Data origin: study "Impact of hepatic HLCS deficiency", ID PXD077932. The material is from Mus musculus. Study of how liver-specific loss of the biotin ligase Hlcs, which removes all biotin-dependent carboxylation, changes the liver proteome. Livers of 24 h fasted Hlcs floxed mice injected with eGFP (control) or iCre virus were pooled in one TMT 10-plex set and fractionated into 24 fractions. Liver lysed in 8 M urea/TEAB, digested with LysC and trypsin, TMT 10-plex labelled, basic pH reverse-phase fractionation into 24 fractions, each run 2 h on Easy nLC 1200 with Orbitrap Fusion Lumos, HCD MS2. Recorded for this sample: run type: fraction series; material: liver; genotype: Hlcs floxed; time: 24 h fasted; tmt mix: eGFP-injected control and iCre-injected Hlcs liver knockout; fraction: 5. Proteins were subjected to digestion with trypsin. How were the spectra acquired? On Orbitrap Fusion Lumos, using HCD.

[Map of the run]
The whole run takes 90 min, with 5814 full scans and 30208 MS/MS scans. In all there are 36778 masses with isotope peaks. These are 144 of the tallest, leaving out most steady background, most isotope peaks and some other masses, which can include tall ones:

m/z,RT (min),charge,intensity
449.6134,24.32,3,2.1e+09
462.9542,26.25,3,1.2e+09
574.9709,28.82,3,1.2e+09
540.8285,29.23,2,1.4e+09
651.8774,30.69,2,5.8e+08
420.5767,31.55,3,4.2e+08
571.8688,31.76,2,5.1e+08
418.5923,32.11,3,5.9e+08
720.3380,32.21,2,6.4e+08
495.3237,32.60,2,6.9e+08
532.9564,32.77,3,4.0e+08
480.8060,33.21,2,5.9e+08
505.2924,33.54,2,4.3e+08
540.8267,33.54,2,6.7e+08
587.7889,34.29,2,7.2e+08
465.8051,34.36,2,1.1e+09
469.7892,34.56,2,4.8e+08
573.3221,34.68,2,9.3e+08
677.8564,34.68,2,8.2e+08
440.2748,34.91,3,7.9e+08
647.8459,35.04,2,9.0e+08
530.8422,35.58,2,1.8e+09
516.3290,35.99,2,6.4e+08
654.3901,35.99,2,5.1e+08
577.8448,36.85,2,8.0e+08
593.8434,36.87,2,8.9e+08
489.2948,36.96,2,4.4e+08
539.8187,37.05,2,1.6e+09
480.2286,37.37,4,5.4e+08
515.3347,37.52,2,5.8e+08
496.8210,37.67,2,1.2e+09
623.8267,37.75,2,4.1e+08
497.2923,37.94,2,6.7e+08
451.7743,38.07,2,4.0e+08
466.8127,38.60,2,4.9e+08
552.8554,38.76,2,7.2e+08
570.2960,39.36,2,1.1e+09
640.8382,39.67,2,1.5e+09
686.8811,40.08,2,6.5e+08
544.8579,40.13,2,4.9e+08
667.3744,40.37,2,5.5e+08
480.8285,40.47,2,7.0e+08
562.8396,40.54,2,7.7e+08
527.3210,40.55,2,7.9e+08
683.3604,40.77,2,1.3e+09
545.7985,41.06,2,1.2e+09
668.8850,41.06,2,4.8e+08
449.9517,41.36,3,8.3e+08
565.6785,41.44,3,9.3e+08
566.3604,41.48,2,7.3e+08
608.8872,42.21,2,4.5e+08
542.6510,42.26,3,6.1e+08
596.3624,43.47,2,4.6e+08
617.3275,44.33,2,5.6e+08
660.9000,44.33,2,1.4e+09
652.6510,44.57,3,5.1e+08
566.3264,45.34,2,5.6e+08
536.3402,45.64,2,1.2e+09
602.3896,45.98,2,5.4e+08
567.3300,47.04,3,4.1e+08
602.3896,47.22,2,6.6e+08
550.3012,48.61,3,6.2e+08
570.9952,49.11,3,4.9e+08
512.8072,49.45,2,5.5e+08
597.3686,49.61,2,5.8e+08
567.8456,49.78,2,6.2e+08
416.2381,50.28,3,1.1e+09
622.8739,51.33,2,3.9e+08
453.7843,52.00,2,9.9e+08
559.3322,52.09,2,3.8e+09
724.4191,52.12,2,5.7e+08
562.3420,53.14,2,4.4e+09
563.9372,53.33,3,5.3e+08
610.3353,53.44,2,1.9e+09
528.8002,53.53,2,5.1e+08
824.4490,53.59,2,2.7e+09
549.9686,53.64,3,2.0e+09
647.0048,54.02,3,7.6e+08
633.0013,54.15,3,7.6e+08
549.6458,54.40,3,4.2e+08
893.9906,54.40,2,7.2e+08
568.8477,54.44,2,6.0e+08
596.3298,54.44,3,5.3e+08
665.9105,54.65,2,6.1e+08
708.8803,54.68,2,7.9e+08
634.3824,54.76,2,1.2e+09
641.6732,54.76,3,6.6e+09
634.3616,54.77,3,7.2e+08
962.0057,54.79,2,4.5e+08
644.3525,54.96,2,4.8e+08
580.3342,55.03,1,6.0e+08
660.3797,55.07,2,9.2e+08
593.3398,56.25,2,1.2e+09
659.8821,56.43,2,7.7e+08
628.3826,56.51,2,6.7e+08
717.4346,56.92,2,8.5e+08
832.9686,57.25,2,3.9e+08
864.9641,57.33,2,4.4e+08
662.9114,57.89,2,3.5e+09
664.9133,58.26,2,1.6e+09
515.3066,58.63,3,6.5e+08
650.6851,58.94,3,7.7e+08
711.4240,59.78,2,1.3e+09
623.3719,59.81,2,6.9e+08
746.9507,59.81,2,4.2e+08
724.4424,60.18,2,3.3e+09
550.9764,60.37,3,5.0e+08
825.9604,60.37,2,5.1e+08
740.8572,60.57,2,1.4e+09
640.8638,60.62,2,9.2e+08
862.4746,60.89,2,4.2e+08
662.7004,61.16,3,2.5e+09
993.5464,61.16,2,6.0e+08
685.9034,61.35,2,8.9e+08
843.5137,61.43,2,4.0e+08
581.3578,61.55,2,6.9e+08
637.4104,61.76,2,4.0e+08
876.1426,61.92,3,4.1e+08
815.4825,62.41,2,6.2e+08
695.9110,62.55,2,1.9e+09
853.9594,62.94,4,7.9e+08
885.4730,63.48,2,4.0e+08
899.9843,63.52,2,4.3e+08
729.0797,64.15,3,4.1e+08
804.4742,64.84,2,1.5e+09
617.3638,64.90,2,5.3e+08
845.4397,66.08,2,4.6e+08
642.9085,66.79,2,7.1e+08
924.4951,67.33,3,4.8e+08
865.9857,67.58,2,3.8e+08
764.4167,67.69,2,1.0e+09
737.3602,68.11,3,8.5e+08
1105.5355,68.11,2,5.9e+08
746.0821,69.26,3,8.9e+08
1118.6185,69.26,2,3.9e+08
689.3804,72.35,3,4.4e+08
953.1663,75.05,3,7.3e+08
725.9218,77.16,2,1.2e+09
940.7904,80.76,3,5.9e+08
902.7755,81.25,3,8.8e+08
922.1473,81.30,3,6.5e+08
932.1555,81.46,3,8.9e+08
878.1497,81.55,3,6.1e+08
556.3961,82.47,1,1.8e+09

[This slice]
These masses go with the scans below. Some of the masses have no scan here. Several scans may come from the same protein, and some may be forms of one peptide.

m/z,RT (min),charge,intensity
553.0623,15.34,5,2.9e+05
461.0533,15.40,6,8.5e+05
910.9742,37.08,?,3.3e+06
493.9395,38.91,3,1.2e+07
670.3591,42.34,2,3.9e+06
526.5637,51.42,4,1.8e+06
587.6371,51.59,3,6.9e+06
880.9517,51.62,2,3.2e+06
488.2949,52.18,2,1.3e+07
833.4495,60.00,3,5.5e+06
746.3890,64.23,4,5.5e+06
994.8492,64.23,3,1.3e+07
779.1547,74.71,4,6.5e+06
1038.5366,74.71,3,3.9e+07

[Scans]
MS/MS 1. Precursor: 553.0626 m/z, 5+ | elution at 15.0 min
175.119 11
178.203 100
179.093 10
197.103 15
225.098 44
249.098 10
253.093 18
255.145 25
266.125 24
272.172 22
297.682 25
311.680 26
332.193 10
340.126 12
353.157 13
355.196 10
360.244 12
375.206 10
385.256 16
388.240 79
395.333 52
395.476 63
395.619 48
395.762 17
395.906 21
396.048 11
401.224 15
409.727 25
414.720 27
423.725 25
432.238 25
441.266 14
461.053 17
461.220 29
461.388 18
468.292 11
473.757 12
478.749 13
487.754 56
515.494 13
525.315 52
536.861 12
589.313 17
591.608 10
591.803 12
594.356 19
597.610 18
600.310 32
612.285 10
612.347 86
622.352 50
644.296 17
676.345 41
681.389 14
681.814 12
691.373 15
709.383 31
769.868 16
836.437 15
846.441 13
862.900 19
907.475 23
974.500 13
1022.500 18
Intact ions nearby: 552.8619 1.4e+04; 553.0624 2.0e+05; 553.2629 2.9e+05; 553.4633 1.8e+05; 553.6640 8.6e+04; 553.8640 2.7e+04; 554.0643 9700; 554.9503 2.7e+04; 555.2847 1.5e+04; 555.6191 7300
Shortlist:
#1 (tmt)-GTPHSHQPQHSDHDASHSGM(ox)LPR [99%]
Fragment matches: y(1) (175.119), y(2)-NH3 (255.145), y(2) (272.172), b(4)++ (311.680), internal HSD (340.126), internal SHQ (353.157), b(5)++ (355.196), a(2) (360.244), y(3) (385.256), b(2) (388.240), b(6)-H2O++ (414.720), b(6)++ (423.725), y(4)-CH4SO (468.292), b(7)-H2O++ (478.749), b(7)++ (487.754), y(5)-CH4SO (525.315), y(5) (589.313), a(4) (594.356), b(14)+++ (597.610), b(9)++ (600.310), y(11)++ (612.285), y(6)-CH4SO (612.347), b(4) (622.352), y(6) (676.345), a(5) (681.389), b(5)-H2O (691.373), b(5) (709.383), b(12)++ (769.868), y(8)-CH4SO (836.437), b(6) (846.441), y(9)-CH4SO (907.475), b(7) (974.500), y(10)-CH4SO (1022.500)

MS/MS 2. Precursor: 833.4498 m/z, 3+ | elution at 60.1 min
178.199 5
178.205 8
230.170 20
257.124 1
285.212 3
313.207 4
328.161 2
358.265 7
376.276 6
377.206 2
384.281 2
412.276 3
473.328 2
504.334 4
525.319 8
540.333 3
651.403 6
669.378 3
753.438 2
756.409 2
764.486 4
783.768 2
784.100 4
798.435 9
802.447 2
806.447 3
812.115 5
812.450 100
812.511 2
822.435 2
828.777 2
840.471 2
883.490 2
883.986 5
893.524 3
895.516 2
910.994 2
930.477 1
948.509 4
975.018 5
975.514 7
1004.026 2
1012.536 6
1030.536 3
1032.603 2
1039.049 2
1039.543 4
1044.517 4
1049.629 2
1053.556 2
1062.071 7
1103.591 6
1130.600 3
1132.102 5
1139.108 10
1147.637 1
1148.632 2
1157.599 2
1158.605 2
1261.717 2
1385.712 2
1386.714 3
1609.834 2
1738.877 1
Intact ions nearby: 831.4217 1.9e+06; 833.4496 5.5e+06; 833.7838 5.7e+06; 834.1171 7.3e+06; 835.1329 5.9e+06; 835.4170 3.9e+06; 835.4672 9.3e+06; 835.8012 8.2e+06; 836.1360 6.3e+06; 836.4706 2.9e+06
Shortlist:
#1 (tmt)-M(ox)VQESSSGGLLDRELFQK(tmt) [90%]
Fragment matches: intact tag (230.170), y(1)-H2O (358.265), y(1) (376.276), b(1) (377.206), b(2)-CH4SO (412.276), y(2) (504.334), y(6)++ (525.319), b(3)-CH4SO (540.333), y(3) (651.403), b(4)-CH4SO (669.378), b(5)-CH4SO (756.409), y(4) (764.486), p-CH4SO+++ (812.115), y(14)++ (883.490), y(5) (893.524), b(7)-CH4SO (930.477), y(6)-NH3 (1032.603), b(9)-CH4SO (1044.517), y(6) (1049.629), y(7)-NH3 (1147.637), y(7)-NH3 13C (1148.632), b(10)-CH4SO (1157.599), b(10)-CH4SO 13C (1158.605), b(12)-CH4SO (1385.712), b(12)-CH4SO 13C (1386.714)

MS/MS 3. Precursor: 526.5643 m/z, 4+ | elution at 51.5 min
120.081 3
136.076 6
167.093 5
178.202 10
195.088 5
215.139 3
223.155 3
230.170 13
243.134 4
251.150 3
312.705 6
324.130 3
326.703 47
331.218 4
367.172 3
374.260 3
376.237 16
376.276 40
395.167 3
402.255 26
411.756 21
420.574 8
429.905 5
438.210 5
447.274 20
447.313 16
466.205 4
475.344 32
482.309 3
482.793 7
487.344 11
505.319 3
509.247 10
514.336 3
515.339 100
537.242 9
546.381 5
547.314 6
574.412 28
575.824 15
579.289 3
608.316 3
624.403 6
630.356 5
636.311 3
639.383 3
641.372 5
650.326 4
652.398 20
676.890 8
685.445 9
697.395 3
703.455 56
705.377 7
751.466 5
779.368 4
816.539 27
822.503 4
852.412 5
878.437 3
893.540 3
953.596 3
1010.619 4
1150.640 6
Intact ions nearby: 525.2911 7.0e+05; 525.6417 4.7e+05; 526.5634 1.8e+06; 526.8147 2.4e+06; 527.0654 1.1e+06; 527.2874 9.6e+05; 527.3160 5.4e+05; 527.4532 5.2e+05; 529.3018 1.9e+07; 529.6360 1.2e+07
Shortlist:
#1 (tmt)-TALHVAAAEGHIEVVK(tmt) [99%]
Fragment matches: internal GH-CO (167.093), internal GH (195.088), internal IE-CO (215.139), internal LH-CO (223.155), intact tag (230.170), internal IE (243.134), internal LH (251.150), internal EGH (324.130), b(4)++ (326.703), b(1) (331.218), a(2) (374.260), b(5)++ (376.237), y(1) (376.276), internal AEGH (395.167), b(2) (402.255), b(6)++ (411.756), b(11)+++ (429.905), b(7)++ (447.274), y(2) (475.344), b(8)++ (482.793), a(3) (487.344), b(3) (515.339), b(9)++ (547.314), y(3) (574.412), b(10)++ (575.824), a(4) (624.403), y(10)++ (641.372), b(4) (652.398), y(11)++ (676.890), y(4)-H2O (685.445), y(4) (703.455), b(5) (751.466), y(5) (816.539), b(6) (822.503), b(7) (893.540), y(6) (953.596), y(7) (1010.619), b(10) (1150.640)

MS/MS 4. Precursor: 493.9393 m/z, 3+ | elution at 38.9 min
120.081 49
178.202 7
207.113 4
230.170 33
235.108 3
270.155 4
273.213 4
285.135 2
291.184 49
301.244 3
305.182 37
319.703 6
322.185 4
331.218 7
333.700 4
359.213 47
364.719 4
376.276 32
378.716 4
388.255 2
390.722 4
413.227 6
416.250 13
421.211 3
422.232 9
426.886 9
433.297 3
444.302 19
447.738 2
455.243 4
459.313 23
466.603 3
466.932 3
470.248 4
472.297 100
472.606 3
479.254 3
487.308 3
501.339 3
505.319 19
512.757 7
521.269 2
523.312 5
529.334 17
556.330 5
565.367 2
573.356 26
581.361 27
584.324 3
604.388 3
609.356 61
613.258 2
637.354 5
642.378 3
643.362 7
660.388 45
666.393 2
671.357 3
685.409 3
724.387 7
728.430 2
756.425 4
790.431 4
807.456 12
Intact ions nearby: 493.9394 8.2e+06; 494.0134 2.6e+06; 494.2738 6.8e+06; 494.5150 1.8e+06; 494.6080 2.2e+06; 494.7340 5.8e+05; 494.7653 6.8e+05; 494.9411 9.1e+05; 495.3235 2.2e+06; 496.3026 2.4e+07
Shortlist:
#1 (tmt)-ELHFSNM(ox)K(tmt) [99%]
Fragment matches: F immonium (120.081), internal FS-CO (207.113), intact tag (230.170), internal FS (235.108), internal HF (285.135), b(3)++ (305.182), a(1) (331.218), b(1) (359.213), y(1) (376.276), b(4)++ (378.716), b(5)-H2O++ (413.227), b(5)++ (422.232), a(2) (444.302), y(2)-CH4SO (459.313), b(6)-H2O++ (470.248), b(2) (472.297), p-CH4SO+++ (472.606), b(6)++ (479.254), y(2) (523.312), y(3)-CH4SO (573.356), a(3) (581.361), b(3) (609.356), y(3) (637.354), y(4)-CH4SO (660.388), y(4) (724.387), a(4) (728.430), b(4) (756.425), y(5)-CH4SO (807.456)

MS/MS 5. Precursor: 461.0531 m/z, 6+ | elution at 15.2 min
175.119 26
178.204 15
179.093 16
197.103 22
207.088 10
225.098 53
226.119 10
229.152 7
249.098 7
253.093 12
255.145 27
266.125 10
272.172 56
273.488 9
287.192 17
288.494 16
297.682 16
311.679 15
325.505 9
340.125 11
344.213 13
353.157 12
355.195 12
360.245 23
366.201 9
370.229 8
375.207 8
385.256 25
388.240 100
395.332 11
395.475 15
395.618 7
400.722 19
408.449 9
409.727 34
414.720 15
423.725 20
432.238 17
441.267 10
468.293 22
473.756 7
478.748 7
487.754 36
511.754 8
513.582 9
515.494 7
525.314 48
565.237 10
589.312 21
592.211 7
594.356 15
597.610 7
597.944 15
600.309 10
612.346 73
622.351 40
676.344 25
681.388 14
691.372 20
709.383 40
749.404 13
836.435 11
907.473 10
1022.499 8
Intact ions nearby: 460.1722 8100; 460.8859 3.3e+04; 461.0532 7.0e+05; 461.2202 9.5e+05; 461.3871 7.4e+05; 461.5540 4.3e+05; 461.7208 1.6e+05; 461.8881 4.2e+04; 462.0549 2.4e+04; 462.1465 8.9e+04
The same neutral mass as scan 1, at another charge and at about the same time. Recurring here: that scan's b(7)++, b(9)++, b(14)+++, y(1), y(2), y(3), y(5) and y(6).
Shortlist:
#1 (tmt)-GTPHSHQPQHSDHDASHSGM(ox)LPR [99%]
Fragment matches: y(1) (175.119), internal HS-CO (197.103), internal HS-H2O (207.088), internal HS (225.098), internal QP (226.119), internal DH (253.093), y(2)-NH3 (255.145), internal HQ (266.125), y(2) (272.172), b(1) (287.192), b(4)++ (311.679), b(7)+++ (325.505), internal HSD (340.125), internal SHQ (353.157), b(5)++ (355.195), a(2) (360.245), b(2)-H2O (370.229), y(3) (385.256), b(2) (388.240), b(6)-H2O++ (414.720), b(6)++ (423.725), y(4)-CH4SO (468.293), b(7)-H2O++ (478.748), b(7)++ (487.754), b(12)+++ (513.582), y(5)-CH4SO (525.314), internal PQHSD (565.237), y(5) (589.312), a(4) (594.356), b(14)+++ (597.610), b(14)+++ 13C (597.944), b(9)++ (600.309), y(6)-CH4SO (612.346), b(4) (622.351), y(6) (676.344), a(5) (681.388), b(5)-H2O (691.372), b(5) (709.383), y(7)-CH4SO (749.404), y(8)-CH4SO (836.435), y(9)-CH4SO (907.473), y(10)-CH4SO (1022.499)

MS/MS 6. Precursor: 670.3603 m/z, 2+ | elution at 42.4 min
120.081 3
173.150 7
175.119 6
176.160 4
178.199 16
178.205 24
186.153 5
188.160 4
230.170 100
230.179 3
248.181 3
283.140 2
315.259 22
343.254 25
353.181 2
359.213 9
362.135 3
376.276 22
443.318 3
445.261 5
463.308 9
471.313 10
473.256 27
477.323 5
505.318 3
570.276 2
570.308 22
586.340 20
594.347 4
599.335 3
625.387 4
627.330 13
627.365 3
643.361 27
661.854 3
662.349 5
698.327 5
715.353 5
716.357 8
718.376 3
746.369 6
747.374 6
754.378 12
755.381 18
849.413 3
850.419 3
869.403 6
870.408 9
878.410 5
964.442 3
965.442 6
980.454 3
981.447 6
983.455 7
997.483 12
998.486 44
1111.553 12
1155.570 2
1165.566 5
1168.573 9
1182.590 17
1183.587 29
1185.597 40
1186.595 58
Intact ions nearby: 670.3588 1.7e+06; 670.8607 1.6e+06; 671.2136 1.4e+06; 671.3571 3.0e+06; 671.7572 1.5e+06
Shortlist:
#1 (tmt)-LQDC(cam)MSK(tmt) [99%]
Fragment matches: intact tag (230.170), a(1) (315.259), b(1) (343.254), y(1) (376.276), a(2) (443.318), y(2) (463.308), b(2) (471.313), b(3) (586.340), y(3) (594.347), a(4) (718.376), b(4) (746.369), y(4) (754.378), y(5) (869.403), b(6) (964.442)

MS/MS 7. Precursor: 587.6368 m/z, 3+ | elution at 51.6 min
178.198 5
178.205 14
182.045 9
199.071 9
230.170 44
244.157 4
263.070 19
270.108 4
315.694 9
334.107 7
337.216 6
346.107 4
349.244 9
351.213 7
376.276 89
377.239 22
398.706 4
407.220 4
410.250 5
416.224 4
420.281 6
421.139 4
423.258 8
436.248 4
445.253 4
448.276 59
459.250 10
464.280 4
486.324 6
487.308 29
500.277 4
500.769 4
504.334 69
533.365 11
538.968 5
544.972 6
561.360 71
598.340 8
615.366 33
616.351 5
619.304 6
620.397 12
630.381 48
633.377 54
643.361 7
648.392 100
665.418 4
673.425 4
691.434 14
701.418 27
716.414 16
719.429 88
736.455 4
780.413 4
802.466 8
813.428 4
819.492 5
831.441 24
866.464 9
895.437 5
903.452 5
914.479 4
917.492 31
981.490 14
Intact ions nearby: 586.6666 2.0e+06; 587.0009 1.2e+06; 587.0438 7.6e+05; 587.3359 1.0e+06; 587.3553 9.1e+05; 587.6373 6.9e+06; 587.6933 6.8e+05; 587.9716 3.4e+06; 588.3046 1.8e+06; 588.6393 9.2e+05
Shortlist:
#1 (tmt)-FALSAM(ox)DM(ox)EQK(tmt) [99%]
Fragment matches: intact tag (230.170), y(2)-NH3++ (244.157), internal M(ox)D (263.070), internal AM(ox)D (334.107), a(1) (349.244), y(1) (376.276), b(1) (377.239), a(2) (420.281), internal SAM(ox)D (421.139), b(2) (448.276), y(2)-H2O (486.324), y(2)-NH3 (487.308), y(2) (504.334), a(3) (533.365), b(3) (561.360), y(3)-H2O (615.366), y(3)-NH3 (616.351), a(4) (620.397), b(4)-H2O (630.381), y(3) (633.377), b(4) (648.392), a(5) (691.434), b(5)-H2O (701.418), y(4)-CH4SO (716.414), b(5) (719.429), y(4) (780.413), b(6)-CH4SO (802.466), y(5)-CH4SO (831.441), b(6) (866.464), y(5) (895.437), b(7)-CH4SO (917.492), b(7) (981.490)

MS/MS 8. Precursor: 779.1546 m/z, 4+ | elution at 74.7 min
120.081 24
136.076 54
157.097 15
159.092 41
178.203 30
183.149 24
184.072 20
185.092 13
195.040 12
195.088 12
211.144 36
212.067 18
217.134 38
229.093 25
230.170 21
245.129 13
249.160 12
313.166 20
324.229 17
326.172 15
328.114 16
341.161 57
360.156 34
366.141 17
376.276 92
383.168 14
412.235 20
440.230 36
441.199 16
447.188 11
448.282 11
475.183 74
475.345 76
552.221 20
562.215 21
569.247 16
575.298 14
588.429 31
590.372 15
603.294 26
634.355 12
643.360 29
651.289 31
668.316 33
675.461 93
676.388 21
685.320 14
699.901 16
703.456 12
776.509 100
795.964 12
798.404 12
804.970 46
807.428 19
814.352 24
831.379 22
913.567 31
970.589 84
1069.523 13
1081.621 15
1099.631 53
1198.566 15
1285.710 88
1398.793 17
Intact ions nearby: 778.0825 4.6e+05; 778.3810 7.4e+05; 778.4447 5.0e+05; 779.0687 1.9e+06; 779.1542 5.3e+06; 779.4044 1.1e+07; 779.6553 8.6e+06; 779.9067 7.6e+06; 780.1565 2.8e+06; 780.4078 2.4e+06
Shortlist:
#1 NNPGWVYISPFDDPLIWEGHTSLVK(tmt) [99%]
Fragment matches: F immonium (120.081), Y immonium (136.076), internal SP-CO (157.097), W immonium (159.092), internal PL-CO (183.149), internal SP (185.092), internal GH (195.088), internal PL (211.144), b(2)-NH3 (212.067), internal PF-CO (217.134), b(2) (229.093), intact tag (230.170), internal PF (245.129), internal PLI (324.229), internal DPL (326.172), internal DDP (328.114), internal PGW (341.161), internal PFD (360.156), b(4)-NH3 (366.141), y(1) (376.276), b(4) (383.168), internal PGWV (440.230), internal DDPL (441.199), internal SPFD (447.188), y(6)-H2O++ (448.282), internal PFDD (475.183), y(2) (475.345), b(5)-NH3 (552.221), b(5) (569.247), y(3) (588.429), internal PGWVY (603.294), y(9)-H2O++ (634.355), y(9)++ (643.360), b(6)-NH3 (651.289), b(6) (668.316), y(4) (675.461), internal PFDDPL (685.320), y(10)++ (699.901), y(5) (776.509), y(12)-H2O++ (795.964), y(12)++ (804.970), b(7)-NH3 (814.352), b(7) (831.379), y(6) (913.567), y(7) (970.589), y(8)-H2O (1081.621), y(8) (1099.631), y(9) (1285.710), y(10) (1398.793)

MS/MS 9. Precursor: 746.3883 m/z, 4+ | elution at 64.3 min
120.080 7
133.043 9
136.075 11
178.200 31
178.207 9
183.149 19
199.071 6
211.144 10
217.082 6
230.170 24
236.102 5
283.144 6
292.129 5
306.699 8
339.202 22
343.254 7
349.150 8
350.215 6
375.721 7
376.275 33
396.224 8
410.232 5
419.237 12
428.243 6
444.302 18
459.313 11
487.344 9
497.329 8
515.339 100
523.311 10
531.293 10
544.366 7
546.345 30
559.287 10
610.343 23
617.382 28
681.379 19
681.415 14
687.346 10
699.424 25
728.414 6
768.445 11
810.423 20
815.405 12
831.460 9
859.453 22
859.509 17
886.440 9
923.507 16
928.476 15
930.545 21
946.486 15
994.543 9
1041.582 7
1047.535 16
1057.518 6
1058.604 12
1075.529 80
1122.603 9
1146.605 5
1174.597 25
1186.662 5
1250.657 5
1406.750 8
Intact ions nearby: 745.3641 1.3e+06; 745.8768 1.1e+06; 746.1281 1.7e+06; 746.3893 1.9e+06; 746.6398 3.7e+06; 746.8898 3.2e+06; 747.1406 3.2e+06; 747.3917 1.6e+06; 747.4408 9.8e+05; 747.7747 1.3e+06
Shortlist:
#1 (tmt)-LTAPSC(cam)SEVPLQGYQQALEASM(ox)K(tmt) [99%]
Fragment matches: C(cam) immonium (133.043), Y immonium (136.075), internal PL-CO (183.149), internal SE-H2O (199.071), internal PL (211.144), internal SE (217.082), intact tag (230.170), internal YQ (292.129), internal PLQ (339.202), b(1) (343.254), internal QGY (349.150), y(1) (376.275), internal PLQG (396.224), b(2) (444.302), y(2)-CH4SO (459.313), a(3) (487.344), b(3)-H2O (497.329), b(3) (515.339), y(2) (523.311), y(3)-CH4SO (546.345), internal PLQGY (559.287), y(3) (610.343), y(4)-CH4SO (617.382), y(4) (681.379), b(5)-H2O (681.415), internal PLQGYQ (687.346), b(5) (699.424), y(5) (810.423), a(6) (831.460), b(6) (859.453), y(6)-CH4SO (859.509), y(6) (923.507), b(7)-H2O (928.476), y(7)-CH4SO (930.545), b(7) (946.486), y(7) (994.543), a(8) (1047.535), b(8)-H2O (1057.518), y(8)-CH4SO (1058.604), b(8) (1075.529), y(8) (1122.603), a(9) (1146.605), b(9) (1174.597), y(9)-CH4SO (1186.662), y(9) (1250.657), y(11)-CH4SO (1406.750)

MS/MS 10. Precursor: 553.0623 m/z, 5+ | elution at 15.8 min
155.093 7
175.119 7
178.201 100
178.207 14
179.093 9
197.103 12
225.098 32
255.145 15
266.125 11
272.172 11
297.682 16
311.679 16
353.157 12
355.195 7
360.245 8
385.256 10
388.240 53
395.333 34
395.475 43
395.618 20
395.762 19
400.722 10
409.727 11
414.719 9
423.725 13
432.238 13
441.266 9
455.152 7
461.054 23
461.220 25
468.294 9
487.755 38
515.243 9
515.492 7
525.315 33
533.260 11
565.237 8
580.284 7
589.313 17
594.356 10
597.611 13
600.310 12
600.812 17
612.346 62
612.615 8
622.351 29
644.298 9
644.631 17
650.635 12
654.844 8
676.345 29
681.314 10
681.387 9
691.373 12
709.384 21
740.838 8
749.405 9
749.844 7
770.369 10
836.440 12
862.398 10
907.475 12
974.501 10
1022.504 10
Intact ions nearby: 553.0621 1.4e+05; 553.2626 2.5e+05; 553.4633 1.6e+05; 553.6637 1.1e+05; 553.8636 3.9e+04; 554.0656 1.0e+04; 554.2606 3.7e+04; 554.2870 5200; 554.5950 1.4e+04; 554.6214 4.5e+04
The same neutral mass as scan 5, at another charge. Shared peaks include that scan's b(7)++, b(9)++, b(14)+++, y(1), y(2), y(3), y(5) and y(6).
Shortlist:
#1 (tmt)-GTPHSHQPQHSDHDASHSGM(ox)LPR [99%]
Fragment matches: y(1) (175.119), y(2)-NH3 (255.145), y(2) (272.172), b(4)++ (311.679), internal SHQ (353.157), b(5)++ (355.195), a(2) (360.245), y(3) (385.256), b(2) (388.240), b(6)-H2O++ (414.719), b(6)++ (423.725), internal SDHD (455.152), y(4)-CH4SO (468.294), b(7)++ (487.755), y(5)-CH4SO (525.315), internal PQHSD (565.237), y(5) (589.313), a(4) (594.356), b(14)+++ (597.611), b(9)++ (600.310), b(9)++ 13C (600.812), y(6)-CH4SO (612.346), b(4) (622.351), y(6) (676.345), a(5) (681.387), b(5)-H2O (691.373), b(5) (709.384), y(7)-CH4SO (749.405), y(8)-CH4SO (836.440), y(9)-CH4SO (907.475), b(7) (974.501), y(10)-CH4SO (1022.504)

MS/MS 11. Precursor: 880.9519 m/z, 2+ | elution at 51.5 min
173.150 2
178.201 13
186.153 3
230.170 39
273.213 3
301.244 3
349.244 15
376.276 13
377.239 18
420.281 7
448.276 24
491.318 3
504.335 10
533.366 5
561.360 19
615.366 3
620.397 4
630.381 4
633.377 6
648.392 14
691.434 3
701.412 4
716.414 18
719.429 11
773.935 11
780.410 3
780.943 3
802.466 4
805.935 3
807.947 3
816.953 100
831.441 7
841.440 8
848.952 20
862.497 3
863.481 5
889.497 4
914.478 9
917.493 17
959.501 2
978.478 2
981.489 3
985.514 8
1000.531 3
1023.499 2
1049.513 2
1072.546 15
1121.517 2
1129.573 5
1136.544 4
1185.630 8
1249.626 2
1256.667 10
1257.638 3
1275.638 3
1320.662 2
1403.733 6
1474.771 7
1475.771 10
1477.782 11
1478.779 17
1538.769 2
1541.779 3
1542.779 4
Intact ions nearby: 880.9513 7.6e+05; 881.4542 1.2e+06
The same neutral mass as scan 7, in a different charge state and at about the same time. The peaks in common include that scan's b(3), b(4), b(5), b(7), y(1), y(2), y(3) and y(4).
Shortlist:
#1 (tmt)-FALSAM(ox)DM(ox)EQK(tmt) [99%]
Fragment matches: intact tag (230.170), a(1) (349.244), y(1) (376.276), b(1) (377.239), a(2) (420.281), b(2) (448.276), y(2) (504.335), a(3) (533.366), b(3) (561.360), y(3)-H2O (615.366), a(4) (620.397), b(4)-H2O (630.381), y(3) (633.377), b(4) (648.392), a(5) (691.434), b(5)-H2O (701.412), y(4)-CH4SO (716.414), b(5) (719.429), y(4) (780.410), b(6)-CH4SO (802.466), y(5)-CH4SO (831.441), p-CH4SO++ (848.952), b(7)-CH4SO (917.493), y(6)-CH4SO (978.478), b(7) (981.489), y(7)-CH4SO (1049.513), y(8)-CH4SO (1136.544), y(9)-CH4SO (1249.626), y(10)-CH4SO (1320.662)

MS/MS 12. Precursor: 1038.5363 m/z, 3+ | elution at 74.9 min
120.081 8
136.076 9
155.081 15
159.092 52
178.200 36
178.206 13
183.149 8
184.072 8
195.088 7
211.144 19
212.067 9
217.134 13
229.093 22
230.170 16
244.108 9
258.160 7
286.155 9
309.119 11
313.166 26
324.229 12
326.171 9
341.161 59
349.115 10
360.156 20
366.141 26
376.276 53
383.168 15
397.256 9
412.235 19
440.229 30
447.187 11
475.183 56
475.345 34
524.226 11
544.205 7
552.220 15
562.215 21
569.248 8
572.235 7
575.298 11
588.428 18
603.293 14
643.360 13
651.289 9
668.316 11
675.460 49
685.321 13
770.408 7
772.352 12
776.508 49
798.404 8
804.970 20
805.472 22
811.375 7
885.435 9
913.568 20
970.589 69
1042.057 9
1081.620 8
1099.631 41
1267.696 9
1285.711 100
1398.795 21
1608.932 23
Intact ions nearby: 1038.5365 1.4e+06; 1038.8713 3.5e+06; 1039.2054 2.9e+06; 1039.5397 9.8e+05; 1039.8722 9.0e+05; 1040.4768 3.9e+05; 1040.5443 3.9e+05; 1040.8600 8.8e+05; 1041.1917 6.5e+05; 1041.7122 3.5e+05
The same neutral mass as scan 8, in a different charge state and at about the same time. Recurring here: that scan's y(5), y(6), y(7), y(8), y(9), y(9)++, y(10) and y(12)++.
Shortlist:
#1 NNPGWVYISPFDDPLIWEGHTSLVK(tmt) [99%]
Fragment matches: F immonium (120.081), Y immonium (136.076), internal PG (155.081), W immonium (159.092), internal PL-CO (183.149), internal GH (195.088), internal PL (211.144), b(2)-NH3 (212.067), b(2) (229.093), intact tag (230.170), internal GW (244.108), internal WV-CO (258.160), internal WV (286.155), b(3)-NH3 (309.119), internal PLI (324.229), internal DPL (326.171), internal PGW (341.161), internal PFD (360.156), b(4)-NH3 (366.141), y(1) (376.276), b(4) (383.168), internal PGWV (440.229), internal SPFD (447.187), internal PFDD (475.183), y(2) (475.345), b(5)-NH3 (552.220), b(5) (569.248), internal PFDDP (572.235), y(3) (588.428), internal PGWVY (603.293), y(9)++ (643.360), b(6)-NH3 (651.289), b(6) (668.316), y(4) (675.460), internal PFDDPL (685.321), y(5) (776.508), y(12)++ (804.970), y(12)++ 13C (805.472), y(6) (913.568), y(7) (970.589), y(16)++ (1042.057), y(8)-H2O (1081.620), y(8) (1099.631), y(9)-H2O (1267.696), y(9) (1285.711), y(10) (1398.795), y(12) (1608.932)

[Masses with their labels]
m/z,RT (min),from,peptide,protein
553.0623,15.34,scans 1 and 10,(tmt)-GTPHSHQPQHSDHDASHSGM(ox)LPR,Gls2
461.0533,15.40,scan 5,(tmt)-GTPHSHQPQHSDHDASHSGM(ox)LPR,Gls2
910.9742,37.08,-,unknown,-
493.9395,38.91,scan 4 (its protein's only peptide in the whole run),(tmt)-ELHFSNM(ox)K(tmt),Phlda1 (rests on one peptide)
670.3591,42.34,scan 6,(tmt)-LQDC(cam)MSK(tmt),Gls2
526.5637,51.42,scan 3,(tmt)-TALHVAAAEGHIEVVK(tmt),Gls2
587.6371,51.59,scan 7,(tmt)-FALSAM(ox)DM(ox)EQK(tmt),Gls2
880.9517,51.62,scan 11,(tmt)-FALSAM(ox)DM(ox)EQK(tmt),Gls2
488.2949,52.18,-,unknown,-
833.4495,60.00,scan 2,(tmt)-M(ox)VQESSSGGLLDRELFQK(tmt),Gls2
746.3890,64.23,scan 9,(tmt)-LTAPSC(cam)SEVPLQGYQQALEASM(ox)K(tmt),Mecr
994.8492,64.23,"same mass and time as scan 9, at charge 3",(tmt)-LTAPSC(cam)SEVPLQGYQQALEASM(ox)K(tmt),Mecr
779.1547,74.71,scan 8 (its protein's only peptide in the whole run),NNPGWVYISPFDDPLIWEGHTSLVK(tmt),Sds (rests on one peptide)
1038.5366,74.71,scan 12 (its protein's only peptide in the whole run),NNPGWVYISPFDDPLIWEGHTSLVK(tmt),Sds (rests on one peptide)

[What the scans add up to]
- Scans 1, 2, 3, 5, 6, 7, 10 and 11: 5 peptides of Glutaminase liver isoform, mitochondrial (Gls2, Q571F8). These scans cover residues 49-71, 108-114, 118-135, 505-515 and 521-536 of its 602 residues.